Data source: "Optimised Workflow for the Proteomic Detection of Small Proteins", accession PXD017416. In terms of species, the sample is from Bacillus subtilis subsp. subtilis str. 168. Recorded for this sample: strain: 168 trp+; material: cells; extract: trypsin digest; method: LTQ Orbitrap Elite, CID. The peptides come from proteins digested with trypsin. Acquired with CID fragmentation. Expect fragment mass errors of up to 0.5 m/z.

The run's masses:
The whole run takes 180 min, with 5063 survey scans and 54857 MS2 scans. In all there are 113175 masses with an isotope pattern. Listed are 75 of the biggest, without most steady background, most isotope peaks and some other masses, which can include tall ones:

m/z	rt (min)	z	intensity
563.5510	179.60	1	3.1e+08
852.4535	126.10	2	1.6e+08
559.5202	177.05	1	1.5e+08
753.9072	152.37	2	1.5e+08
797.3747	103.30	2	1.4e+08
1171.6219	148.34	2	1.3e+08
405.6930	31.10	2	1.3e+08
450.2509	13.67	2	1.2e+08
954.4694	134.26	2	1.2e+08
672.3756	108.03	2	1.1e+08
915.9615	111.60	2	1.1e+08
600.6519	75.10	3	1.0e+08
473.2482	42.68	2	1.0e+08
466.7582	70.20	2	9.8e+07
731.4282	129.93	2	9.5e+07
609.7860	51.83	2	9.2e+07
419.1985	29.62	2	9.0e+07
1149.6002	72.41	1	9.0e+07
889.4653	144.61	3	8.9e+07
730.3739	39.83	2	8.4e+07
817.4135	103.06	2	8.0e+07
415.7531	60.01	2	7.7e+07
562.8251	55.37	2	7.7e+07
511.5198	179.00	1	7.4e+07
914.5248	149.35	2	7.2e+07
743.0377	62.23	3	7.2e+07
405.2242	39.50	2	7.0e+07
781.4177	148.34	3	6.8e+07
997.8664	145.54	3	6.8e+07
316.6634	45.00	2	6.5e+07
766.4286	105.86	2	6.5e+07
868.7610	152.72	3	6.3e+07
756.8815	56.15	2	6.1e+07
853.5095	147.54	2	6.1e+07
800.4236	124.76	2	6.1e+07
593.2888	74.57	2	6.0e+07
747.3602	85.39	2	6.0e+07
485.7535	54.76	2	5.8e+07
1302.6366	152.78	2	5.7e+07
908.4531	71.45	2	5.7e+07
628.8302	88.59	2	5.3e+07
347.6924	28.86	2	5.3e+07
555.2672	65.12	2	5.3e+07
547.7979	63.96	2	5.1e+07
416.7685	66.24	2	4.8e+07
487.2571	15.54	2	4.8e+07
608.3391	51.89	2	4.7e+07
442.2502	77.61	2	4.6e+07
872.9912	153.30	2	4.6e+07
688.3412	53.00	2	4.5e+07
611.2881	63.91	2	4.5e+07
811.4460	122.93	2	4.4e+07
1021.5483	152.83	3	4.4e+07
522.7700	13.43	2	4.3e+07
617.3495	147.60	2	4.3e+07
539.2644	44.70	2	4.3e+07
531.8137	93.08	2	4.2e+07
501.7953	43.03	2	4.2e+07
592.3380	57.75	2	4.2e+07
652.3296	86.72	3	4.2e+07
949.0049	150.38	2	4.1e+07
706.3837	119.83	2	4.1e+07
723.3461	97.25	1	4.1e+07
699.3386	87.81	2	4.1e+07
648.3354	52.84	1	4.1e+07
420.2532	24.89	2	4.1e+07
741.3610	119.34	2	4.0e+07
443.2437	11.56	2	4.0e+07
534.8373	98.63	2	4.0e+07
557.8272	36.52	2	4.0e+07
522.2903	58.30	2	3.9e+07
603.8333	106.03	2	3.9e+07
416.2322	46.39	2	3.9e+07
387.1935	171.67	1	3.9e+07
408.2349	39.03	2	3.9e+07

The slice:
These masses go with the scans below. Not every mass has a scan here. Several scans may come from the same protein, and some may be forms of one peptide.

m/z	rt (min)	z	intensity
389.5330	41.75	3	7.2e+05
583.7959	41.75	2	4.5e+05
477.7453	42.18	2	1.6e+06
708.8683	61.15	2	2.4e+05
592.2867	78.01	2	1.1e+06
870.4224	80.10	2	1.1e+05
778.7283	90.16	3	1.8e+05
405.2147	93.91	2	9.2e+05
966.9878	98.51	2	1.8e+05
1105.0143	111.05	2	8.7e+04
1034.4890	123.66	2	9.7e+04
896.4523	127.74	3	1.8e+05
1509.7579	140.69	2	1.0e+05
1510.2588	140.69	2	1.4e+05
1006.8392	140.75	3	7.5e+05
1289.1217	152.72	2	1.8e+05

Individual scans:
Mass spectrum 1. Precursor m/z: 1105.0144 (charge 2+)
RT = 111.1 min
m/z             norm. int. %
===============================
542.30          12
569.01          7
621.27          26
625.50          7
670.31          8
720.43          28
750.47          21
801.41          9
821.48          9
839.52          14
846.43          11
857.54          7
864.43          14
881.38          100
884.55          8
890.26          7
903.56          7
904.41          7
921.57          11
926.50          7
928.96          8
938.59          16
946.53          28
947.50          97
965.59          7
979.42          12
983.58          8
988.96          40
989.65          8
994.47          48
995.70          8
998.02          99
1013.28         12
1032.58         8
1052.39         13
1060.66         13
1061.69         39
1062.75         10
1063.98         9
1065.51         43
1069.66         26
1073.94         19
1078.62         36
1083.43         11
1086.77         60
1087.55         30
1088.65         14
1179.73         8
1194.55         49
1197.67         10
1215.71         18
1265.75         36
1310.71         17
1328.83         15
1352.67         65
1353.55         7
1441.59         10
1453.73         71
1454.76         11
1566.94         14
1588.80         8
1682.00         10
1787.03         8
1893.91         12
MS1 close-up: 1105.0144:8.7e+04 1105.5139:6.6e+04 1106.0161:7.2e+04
Suggested sequence: LTTPDDLTSAEAIMESESGNK 99%
Protein: 2-C-methyl-D-erythritol 4-phosphate cytidylyltransferase (ispD, Q06755)
Peak labels:
621.27 y6
750.47 y7
881.38 y8
994.47 y9
1065.51 y10
1194.55 y11
1265.75 y12
1352.67 y13
1453.73 y14
1566.94 y15
1682.00 y16
1893.91 y18
947.50 y18 2+
998.02 y19 2+
857.54 b8
1215.71 b12
1328.83 b13
1588.80 b15
864.43 y8-NH3
938.59 y18-H2O 2+
625.50 b6-H2O
839.52 b8-H2O
926.50 b9-H2O
1197.67 b12-H2O
1310.71 b13-H2O
1787.03 b17-H2O
1353.55 y13 iso1
1454.76 y14 iso1

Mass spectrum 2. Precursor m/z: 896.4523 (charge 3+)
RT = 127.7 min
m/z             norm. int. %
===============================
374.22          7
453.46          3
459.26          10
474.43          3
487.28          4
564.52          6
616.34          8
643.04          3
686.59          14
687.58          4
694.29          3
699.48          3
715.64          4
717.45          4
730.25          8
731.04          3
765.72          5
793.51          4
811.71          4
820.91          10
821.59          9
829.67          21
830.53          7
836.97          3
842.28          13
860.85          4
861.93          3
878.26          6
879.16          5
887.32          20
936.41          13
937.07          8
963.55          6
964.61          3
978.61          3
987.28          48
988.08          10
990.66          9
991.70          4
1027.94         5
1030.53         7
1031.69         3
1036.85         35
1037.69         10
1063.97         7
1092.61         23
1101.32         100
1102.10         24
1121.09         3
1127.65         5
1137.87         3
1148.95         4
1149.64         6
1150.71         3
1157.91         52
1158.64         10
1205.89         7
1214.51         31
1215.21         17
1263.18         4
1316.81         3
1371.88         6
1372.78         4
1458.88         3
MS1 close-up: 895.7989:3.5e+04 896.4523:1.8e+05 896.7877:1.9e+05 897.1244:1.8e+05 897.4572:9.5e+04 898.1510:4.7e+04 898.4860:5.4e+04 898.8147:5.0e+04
Suggested sequence: YPLIEVTVDQASPFHC(+57.02)LNEVSIR 99%
Protein: NAD kinase 2 (nadK2, O34934)
Peak labels:
474.43 y4
717.45 y6
990.66 y8
1127.65 y9
686.59 y11 2+
1458.88 y12
829.67 y14 2+
887.32 y15 2+
936.41 y16 2+
987.28 y17 2+
1036.85 y18 2+
1101.32 y19 2+
1157.91 y20 2+
1214.51 y21 2+
842.28 y22 3+
374.22 b3
487.28 b4
616.34 b5
1030.53 b9
1158.64 b10
1316.81 b12
699.48 y6-H2O
459.26 a4
991.70 y8 iso1
1031.69 b9 iso1

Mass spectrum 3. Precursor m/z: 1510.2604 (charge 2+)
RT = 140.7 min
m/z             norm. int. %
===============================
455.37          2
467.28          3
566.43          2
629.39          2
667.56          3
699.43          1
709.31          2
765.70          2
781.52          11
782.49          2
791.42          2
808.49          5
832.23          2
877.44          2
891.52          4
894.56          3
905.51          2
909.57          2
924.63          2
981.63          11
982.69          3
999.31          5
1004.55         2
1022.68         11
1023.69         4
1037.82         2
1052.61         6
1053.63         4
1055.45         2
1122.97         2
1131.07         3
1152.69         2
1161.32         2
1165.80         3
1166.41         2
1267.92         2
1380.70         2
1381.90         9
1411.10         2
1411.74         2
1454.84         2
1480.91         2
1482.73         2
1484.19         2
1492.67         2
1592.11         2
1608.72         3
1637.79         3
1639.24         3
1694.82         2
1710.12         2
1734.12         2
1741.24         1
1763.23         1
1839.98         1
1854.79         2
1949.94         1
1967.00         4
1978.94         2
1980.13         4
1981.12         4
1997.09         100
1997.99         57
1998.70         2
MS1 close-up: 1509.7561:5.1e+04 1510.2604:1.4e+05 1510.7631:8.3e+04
Suggested sequence: SVAGAVVDPLLPC(+57.02)MQVSELASLNNNTYR via the M+1 peak 99%
Protein: NAD kinase 2 (nadK2, O34934)
Peak labels:
667.56 y5
781.52 y6
894.56 y7
981.63 y8
1052.61 y9
1165.80 y10
1381.90 y12
1480.91 y13
1997.09 y17
999.31 y17 2+
1267.92 y22 2+
1022.68 b11
1637.79 b16
1967.00 b19
1592.11 y14-NH3
1980.13 y17-NH3
467.28 b6-H2O
891.52 b10-H2O
782.49 y6 iso1
982.69 y8 iso1
1023.69 b11 iso1
1053.63 y9 iso1
1981.12 y17-NH3 iso1
1997.99 y17 iso1

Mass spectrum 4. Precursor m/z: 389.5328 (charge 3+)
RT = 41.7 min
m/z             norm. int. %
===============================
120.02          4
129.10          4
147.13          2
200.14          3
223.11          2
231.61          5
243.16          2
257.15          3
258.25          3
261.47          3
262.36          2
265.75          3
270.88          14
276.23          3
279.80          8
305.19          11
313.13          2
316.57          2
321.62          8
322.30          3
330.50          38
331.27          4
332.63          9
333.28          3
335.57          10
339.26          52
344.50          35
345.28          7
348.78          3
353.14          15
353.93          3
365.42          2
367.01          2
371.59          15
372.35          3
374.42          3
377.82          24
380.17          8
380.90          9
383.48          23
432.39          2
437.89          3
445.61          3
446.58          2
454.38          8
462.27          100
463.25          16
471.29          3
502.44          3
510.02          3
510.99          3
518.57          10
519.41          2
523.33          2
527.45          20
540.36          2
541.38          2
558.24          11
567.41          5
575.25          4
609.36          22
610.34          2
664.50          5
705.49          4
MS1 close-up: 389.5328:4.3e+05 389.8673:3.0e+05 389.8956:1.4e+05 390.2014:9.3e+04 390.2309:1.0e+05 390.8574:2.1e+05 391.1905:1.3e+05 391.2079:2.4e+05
Suggested sequence: LKDNSFWEK 99%
Protein: NAD kinase 2 (nadK2, O34934)
Peak labels:
147.13 y1
276.23 y2
462.27 y3
609.36 y4
305.19 y4 2+
527.45 y8 2+
471.29 b4
558.24 b5
279.80 b5 2+
705.49 b6
353.14 b6 2+
339.26 b3-H2O
270.88 b5-H2O 2+
344.50 b6-H2O 2+
120.02 F immonium
610.34 y4 iso1

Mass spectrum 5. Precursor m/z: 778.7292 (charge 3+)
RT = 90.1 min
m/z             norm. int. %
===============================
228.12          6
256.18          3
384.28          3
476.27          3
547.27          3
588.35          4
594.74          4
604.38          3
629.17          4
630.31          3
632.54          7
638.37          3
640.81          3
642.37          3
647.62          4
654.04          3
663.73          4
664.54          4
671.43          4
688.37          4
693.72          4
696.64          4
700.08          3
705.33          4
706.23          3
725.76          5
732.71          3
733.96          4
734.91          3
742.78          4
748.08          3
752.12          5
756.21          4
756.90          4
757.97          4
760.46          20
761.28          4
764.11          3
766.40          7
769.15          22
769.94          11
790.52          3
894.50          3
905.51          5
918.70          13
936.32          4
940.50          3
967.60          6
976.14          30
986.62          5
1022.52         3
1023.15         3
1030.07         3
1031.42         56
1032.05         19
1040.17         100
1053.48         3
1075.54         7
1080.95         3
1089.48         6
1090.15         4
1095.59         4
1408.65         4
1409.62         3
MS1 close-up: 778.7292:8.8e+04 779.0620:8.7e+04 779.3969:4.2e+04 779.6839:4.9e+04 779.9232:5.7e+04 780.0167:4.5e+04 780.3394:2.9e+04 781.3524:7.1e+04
Suggested sequence: (+57.02)-VVQDGNEHPIIGLDNEALSTR 85%; none of these 15%
Protein: NAD kinase 2 (nadK2, O34934)
Peak labels:
476.27 y4
547.27 y5
790.52 y7
905.51 y8
1075.54 y10
594.74 y11 2+
700.08 y13 2+
918.70 y17 2+
976.14 y18 2+
1040.17 y19 2+
1089.48 y20 2+
256.18 b2
384.28 b3
936.32 b8
894.50 b16 2+
986.62 b18 2+
1030.07 b19 2+
228.12 a2
1031.42 y19-H2O 2+ or y19-NH3 2+

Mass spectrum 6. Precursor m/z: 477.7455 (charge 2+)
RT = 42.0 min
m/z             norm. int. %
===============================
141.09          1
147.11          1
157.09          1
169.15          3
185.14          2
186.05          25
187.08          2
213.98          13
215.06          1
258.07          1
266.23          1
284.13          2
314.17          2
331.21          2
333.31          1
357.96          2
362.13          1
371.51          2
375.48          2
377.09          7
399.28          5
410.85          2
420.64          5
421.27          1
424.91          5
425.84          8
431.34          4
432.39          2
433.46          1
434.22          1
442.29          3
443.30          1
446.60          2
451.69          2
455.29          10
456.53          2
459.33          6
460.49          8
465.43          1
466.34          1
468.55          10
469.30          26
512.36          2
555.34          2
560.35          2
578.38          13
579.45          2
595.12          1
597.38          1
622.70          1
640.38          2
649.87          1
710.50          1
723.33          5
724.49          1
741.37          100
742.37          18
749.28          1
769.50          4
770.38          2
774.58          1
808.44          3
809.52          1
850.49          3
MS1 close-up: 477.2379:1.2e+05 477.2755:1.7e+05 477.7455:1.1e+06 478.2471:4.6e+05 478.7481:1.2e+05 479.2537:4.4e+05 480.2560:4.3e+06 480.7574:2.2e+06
Suggested sequence: NVYFFHK 99%
Protein: NAD kinase 2 (nadK2, O34934)
Peak labels:
431.34 y3
578.38 y4
741.37 y5
371.51 y5 2+
213.98 b2
377.09 b3
808.44 b6
723.33 y5-H2O
186.05 a2
468.55 parent-H2O 2+
579.45 y4 iso1
724.49 y5-H2O iso1
742.37 y5 iso1
809.52 b6 iso1

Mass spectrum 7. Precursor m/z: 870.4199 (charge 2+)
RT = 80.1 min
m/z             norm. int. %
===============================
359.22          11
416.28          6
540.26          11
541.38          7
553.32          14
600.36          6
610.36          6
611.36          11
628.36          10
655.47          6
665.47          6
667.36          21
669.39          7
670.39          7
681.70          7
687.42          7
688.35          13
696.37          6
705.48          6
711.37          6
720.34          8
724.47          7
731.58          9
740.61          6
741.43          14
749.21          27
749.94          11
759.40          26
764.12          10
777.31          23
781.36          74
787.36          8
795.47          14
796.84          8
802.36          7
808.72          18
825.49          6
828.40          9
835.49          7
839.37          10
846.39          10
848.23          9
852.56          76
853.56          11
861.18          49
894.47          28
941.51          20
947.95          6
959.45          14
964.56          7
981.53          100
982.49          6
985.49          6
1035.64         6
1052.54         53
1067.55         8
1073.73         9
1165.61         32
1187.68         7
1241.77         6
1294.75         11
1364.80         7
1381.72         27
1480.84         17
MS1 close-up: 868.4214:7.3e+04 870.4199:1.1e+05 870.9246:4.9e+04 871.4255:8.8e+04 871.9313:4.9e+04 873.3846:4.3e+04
Suggested sequence: MQVSELASLNNNTYR 99%
Protein: NAD kinase 2 (nadK2, O34934)
Peak labels:
553.32 y4
667.36 y5
781.36 y6
894.47 y7
981.53 y8
1052.54 y9
1165.61 y10
1294.75 y11
1381.72 y12
1480.84 y13
359.22 b3
688.35 b6
759.40 b7
846.39 b8
959.45 b9
1187.68 b11
964.56 y8-NH3
1035.64 y9-NH3
1364.80 y12-NH3
670.39 b6-H2O
741.43 b7-H2O
828.40 b8-H2O
941.51 b9-H2O
861.18 parent-H2O 2+
982.49 y8 iso1

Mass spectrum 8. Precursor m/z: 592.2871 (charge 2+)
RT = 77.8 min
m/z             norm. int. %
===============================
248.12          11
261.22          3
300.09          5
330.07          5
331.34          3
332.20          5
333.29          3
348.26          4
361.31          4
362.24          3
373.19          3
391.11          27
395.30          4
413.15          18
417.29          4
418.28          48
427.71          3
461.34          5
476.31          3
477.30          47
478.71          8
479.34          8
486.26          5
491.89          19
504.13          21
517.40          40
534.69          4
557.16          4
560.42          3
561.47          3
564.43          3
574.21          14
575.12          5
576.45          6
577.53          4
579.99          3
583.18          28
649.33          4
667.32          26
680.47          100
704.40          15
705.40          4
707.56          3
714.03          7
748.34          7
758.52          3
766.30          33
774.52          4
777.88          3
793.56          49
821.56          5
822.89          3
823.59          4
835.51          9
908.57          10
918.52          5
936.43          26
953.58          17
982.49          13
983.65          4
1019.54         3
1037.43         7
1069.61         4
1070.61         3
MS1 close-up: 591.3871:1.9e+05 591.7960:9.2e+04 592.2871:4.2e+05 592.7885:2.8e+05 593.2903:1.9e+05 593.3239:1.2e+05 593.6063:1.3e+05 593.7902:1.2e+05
Suggested sequence: DDC(+57.02)LYVGITK 99%
Protein: NAD kinase 2 (nadK2, O34934)
Peak labels:
248.12 y2
361.31 y3
418.28 y4
517.40 y5
680.47 y6
793.56 y7
953.58 y8
477.30 y8 2+
391.11 b3
504.13 b4
667.32 b5
766.30 b6
936.43 b8
1037.43 b9
373.19 b3-H2O
486.26 b4-H2O
649.33 b5-H2O
748.34 b6-H2O
918.52 b8-H2O
1019.54 b9-H2O
583.18 parent-H2O 2+

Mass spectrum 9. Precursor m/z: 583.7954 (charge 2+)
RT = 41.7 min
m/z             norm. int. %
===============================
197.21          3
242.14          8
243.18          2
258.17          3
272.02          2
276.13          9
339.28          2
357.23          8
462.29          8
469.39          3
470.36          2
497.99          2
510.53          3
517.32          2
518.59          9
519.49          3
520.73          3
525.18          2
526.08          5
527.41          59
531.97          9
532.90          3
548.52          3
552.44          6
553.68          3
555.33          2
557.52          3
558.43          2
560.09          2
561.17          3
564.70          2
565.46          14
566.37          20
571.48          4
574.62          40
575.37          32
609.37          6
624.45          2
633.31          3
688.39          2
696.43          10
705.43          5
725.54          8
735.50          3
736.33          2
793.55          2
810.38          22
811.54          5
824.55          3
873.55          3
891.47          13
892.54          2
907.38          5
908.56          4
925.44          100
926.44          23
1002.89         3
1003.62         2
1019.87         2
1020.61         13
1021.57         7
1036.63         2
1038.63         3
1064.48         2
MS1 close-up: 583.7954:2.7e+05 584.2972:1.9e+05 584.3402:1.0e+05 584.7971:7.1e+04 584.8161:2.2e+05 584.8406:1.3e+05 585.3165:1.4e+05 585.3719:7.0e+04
The same neutral mass as scan 4, in a different charge state and at about the same time. The peaks in common include scan 4's b6, y2, y3, y4 and y8 2+.
Suggested sequence: LKDNSFWEK 99%
Protein: NAD kinase 2 (nadK2, O34934)
Peak labels:
276.13 y2
462.29 y3
609.37 y4
696.43 y5
810.38 y6
925.44 y7
527.41 y8 2+
242.14 b2
357.23 b3
705.43 b6
891.47 b7
1020.61 b8
258.17 y2-H2O
907.38 y7-H2O
339.28 b3-H2O
688.39 b6-NH3
873.55 b7-H2O
574.62 parent-H2O 2+
811.54 y6 iso1
892.54 b7 iso1
908.56 y7-H2O iso1
926.44 y7 iso1
1021.57 b8 iso1

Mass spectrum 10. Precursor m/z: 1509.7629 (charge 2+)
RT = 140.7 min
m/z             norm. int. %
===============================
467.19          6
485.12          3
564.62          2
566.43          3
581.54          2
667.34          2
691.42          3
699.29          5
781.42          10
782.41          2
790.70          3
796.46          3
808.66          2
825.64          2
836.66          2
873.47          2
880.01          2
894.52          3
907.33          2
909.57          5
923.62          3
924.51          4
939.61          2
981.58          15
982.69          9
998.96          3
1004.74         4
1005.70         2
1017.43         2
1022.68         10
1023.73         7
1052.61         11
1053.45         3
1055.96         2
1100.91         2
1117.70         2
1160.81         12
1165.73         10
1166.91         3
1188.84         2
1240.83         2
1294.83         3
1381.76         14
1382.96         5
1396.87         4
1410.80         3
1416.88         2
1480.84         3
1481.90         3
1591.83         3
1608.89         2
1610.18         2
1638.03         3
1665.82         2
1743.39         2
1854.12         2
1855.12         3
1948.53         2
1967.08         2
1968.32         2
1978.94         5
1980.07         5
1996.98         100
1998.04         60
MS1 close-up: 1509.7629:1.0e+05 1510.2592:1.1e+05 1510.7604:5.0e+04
Relative to scan 7, this peptide measures about 1278.69 Da heavier. The peaks in common include that scan's y6, y7, y8, y9, y10, y11, y12 and y13. Moved by the same mass: scan 7's b3 to 1638.03 (b16 here), b6 to 1967.08 (b19 here).
Suggested sequence: SVAGAVVDPLLPC(+57.02)MQVSELASLNNNTYR 90%
Protein: NAD kinase 2 (nadK2, O34934)
Peak labels:
667.34 y5
781.42 y6
894.52 y7
981.58 y8
1052.61 y9
1165.73 y10
1294.83 y11
1381.76 y12
1480.84 y13
1608.89 y14
1996.98 y17
998.96 y17 2+
1160.81 y20 2+
1416.88 y26 2+
796.46 b9
909.57 b10
1022.68 b11
1410.80 b14
1638.03 b16
1854.12 b18
1967.08 b19
1591.83 y14-NH3
1978.94 y17-H2O
566.43 b7-H2O
1004.74 b11-H2O
782.41 y6 iso1
982.69 y8 iso1
1005.70 b11-H2O iso1
1023.73 b11 iso1
1053.45 y9 iso1
1166.91 y10 iso1
1382.96 y12 iso1
1855.12 b18 iso1
1998.04 y17 iso1

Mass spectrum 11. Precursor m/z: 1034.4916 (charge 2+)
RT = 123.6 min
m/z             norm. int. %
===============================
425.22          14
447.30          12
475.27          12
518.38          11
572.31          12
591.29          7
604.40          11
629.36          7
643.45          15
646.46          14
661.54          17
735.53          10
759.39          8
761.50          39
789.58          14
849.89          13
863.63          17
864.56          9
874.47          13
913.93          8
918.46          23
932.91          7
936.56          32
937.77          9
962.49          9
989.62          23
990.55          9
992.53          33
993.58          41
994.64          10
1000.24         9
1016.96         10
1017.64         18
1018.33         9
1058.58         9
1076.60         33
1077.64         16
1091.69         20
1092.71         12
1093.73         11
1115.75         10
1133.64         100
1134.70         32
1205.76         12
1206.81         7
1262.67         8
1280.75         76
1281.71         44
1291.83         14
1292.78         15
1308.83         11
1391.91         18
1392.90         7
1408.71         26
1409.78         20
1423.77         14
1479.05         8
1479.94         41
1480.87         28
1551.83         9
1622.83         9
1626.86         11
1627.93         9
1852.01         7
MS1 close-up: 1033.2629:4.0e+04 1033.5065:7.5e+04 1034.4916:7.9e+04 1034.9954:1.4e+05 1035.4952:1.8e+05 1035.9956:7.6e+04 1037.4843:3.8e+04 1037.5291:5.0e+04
Suggested sequence: GFLGTDDASLVEQMEGGSVR 90%
Protein: 2-C-methyl-D-erythritol 4-phosphate cytidylyltransferase (ispD, Q06755)
Peak labels:
475.27 y5
604.40 y6
735.53 y7
863.63 y8
992.53 y9
1091.69 y10
1291.83 y12
646.46 y12 2+
932.91 y18 2+
591.29 b6
1076.60 b11
1205.76 b12
759.39 b8-H2O
1058.58 b11-H2O
1622.83 a16
1077.64 b11 iso1
1092.71 y10 iso1
1206.81 b12 iso1

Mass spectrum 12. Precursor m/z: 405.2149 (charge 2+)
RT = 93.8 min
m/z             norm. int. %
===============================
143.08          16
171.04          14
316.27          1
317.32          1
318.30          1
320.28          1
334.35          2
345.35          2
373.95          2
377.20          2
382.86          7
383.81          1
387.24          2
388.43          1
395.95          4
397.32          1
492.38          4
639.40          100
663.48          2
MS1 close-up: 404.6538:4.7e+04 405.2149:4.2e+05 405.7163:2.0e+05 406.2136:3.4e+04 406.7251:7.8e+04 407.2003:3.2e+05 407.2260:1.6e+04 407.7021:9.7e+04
Suggested sequence: GIFDVMK 99%
Protein: Putative adenine deaminase YerA (yerA, O34909)
Peak labels:
492.38 y4
639.40 y5
171.04 b2
663.48 b6
143.08 a2

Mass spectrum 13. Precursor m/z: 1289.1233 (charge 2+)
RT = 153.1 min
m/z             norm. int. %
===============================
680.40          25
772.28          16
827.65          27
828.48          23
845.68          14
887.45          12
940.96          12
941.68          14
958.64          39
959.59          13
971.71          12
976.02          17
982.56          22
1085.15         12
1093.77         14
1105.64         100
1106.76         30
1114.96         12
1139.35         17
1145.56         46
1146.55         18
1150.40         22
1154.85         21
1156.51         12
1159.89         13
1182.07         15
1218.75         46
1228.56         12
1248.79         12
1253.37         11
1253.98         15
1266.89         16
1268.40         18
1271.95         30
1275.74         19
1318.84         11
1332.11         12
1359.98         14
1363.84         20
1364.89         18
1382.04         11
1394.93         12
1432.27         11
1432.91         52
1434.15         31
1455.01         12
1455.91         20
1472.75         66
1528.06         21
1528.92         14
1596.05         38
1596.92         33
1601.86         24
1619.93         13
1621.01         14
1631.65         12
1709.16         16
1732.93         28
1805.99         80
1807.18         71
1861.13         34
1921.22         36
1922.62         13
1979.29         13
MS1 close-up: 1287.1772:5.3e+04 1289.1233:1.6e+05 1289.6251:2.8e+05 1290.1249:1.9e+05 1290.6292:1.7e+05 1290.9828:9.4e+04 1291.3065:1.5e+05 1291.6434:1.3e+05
Suggested sequence: GYEFC(+57.02)DPIYTLLFLQSTHLPY 99%
Protein: Putative adenine deaminase YerA (yerA, O34909)
Peak labels:
958.64 y8
1105.64 y9
1218.75 y10
1432.91 y12
1596.05 y13
1709.16 y14
1805.99 y15
1921.22 y16
1114.96 y18 2+
772.28 b6
982.56 b8
1145.56 b9
1472.75 b12
1619.93 b13
1732.93 b14
1861.13 b15
1093.77 b18 2+
1150.40 b19 2+
941.68 y8-NH3
1228.56 b10-H2O
1601.86 b13-H2O
959.59 y8 iso1
1106.76 y9 iso1
1146.55 b9 iso1
1596.92 y13 iso1
1621.01 b13 iso1
1807.18 y15 iso1

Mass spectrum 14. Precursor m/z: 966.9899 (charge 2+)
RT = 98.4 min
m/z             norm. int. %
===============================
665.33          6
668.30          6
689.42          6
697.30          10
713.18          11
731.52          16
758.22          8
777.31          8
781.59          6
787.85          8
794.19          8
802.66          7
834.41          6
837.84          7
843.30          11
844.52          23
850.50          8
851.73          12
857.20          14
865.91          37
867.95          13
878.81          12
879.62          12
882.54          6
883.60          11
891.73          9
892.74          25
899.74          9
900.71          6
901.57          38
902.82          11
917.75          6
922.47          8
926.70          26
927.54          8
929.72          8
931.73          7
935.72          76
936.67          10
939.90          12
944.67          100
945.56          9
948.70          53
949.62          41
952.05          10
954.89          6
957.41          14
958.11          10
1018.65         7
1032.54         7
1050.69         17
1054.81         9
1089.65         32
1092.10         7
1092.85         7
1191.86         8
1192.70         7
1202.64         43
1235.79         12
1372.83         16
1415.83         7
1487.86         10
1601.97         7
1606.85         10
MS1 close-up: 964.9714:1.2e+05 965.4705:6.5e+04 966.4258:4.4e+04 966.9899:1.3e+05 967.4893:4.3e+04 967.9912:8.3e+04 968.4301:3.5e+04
Suggested sequence: VVQDGNEHPIIGLDNEAL 99%
Protein: NAD kinase 2 (nadK2, O34934)
Peak labels:
731.52 y7
844.52 y8
1054.81 y10
1191.86 y11
1606.85 y15
867.95 y16 2+
917.75 y17 2+
1089.65 b10
1202.64 b11
1372.83 b13
1487.86 b14
1601.97 b15
865.91 b16 2+
901.57 b17 2+
958.11 parent-H2O 2+
1192.70 y11 iso1

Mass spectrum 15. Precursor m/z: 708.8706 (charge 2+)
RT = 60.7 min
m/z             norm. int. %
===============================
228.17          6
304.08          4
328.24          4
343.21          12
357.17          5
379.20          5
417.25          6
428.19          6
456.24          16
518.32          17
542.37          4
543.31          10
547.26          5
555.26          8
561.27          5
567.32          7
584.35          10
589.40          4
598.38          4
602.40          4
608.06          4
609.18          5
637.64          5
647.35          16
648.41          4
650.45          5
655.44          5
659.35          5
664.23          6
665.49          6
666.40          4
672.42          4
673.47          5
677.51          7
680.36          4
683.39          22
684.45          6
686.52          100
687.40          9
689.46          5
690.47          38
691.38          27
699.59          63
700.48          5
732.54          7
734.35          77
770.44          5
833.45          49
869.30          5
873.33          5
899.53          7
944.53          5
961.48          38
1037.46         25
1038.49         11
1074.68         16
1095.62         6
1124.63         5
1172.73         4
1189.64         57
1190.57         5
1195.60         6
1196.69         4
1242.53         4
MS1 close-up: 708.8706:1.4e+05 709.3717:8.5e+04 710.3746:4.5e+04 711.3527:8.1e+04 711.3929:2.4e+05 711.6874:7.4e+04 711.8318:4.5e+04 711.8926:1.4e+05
Suggested sequence: VQDLQVSETIER 99%
Protein: 2-C-methyl-D-erythritol 4-phosphate cytidylyltransferase (ispD, Q06755)
Peak labels:
304.08 y2
417.25 y3
518.32 y4
647.35 y5
734.35 y6
833.45 y7
961.48 y8
1074.68 y9
1189.64 y10
659.35 y11 2+
228.17 b2
343.21 b3
456.24 b4
584.35 b5
683.39 b6
770.44 b7
899.53 b8
1242.53 b11
944.53 y8-NH3
567.32 b5-NH3
665.49 b6-H2O
1095.62 b10-H2O
428.19 a4
655.44 a6
699.59 parent-H2O 2+
648.41 y5 iso1
684.45 b6 iso1
1190.57 y10 iso1

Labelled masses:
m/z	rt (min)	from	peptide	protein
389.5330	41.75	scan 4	LKDNSFWEK	nadK2
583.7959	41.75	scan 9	LKDNSFWEK	nadK2
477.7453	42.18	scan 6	NVYFFHK	nadK2
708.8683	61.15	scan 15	VQDLQVSETIER	ispD
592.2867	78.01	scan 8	DDC(+57.02)LYVGITK	nadK2
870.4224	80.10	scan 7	MQVSELASLNNNTYR	nadK2
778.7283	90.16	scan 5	(+57.02)-VVQDGNEHPIIGLDNEALSTR	nadK2
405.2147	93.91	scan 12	GIFDVMK	yerA
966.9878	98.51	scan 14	VVQDGNEHPIIGLDNEAL	nadK2
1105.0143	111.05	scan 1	LTTPDDLTSAEAIMESESGNK	ispD
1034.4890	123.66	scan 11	GFLGTDDASLVEQMEGGSVR	ispD
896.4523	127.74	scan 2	YPLIEVTVDQASPFHC(+57.02)LNEVSIR	nadK2
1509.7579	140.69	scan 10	SVAGAVVDPLLPC(+57.02)MQVSELASLNNNTYR	nadK2
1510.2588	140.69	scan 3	SVAGAVVDPLLPC(+57.02)MQVSELASLNNNTYR via the M+1 peak	nadK2
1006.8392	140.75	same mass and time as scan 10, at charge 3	SVAGAVVDPLLPC(+57.02)MQVSELASLNNNTYR	nadK2
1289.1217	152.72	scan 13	GYEFC(+57.02)DPIYTLLFLQSTHLPY	yerA

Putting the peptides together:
- Scans 1, 11 and 15: 3 peptides of 2-C-methyl-D-erythritol 4-phosphate cytidylyltransferase (ispD, Q06755). These scans cover residues 141-152, 180-199 and 210-230 of its 232 residues.
- Scans 2, 3, 4, 5, 6, 7, 8, 9, 10 and 14: 8 peptides of NAD kinase 2 (nadK2, O34934). These scans cover residues 7-13, 66-75, 107-129, 169-196, 214-234 and 253-261 of its 267 residues.
- Scans 12 and 13: 2 peptides of Putative adenine deaminase YerA (yerA, O34909). These scans cover residues 537-557 and 564-570 of its 580 residues.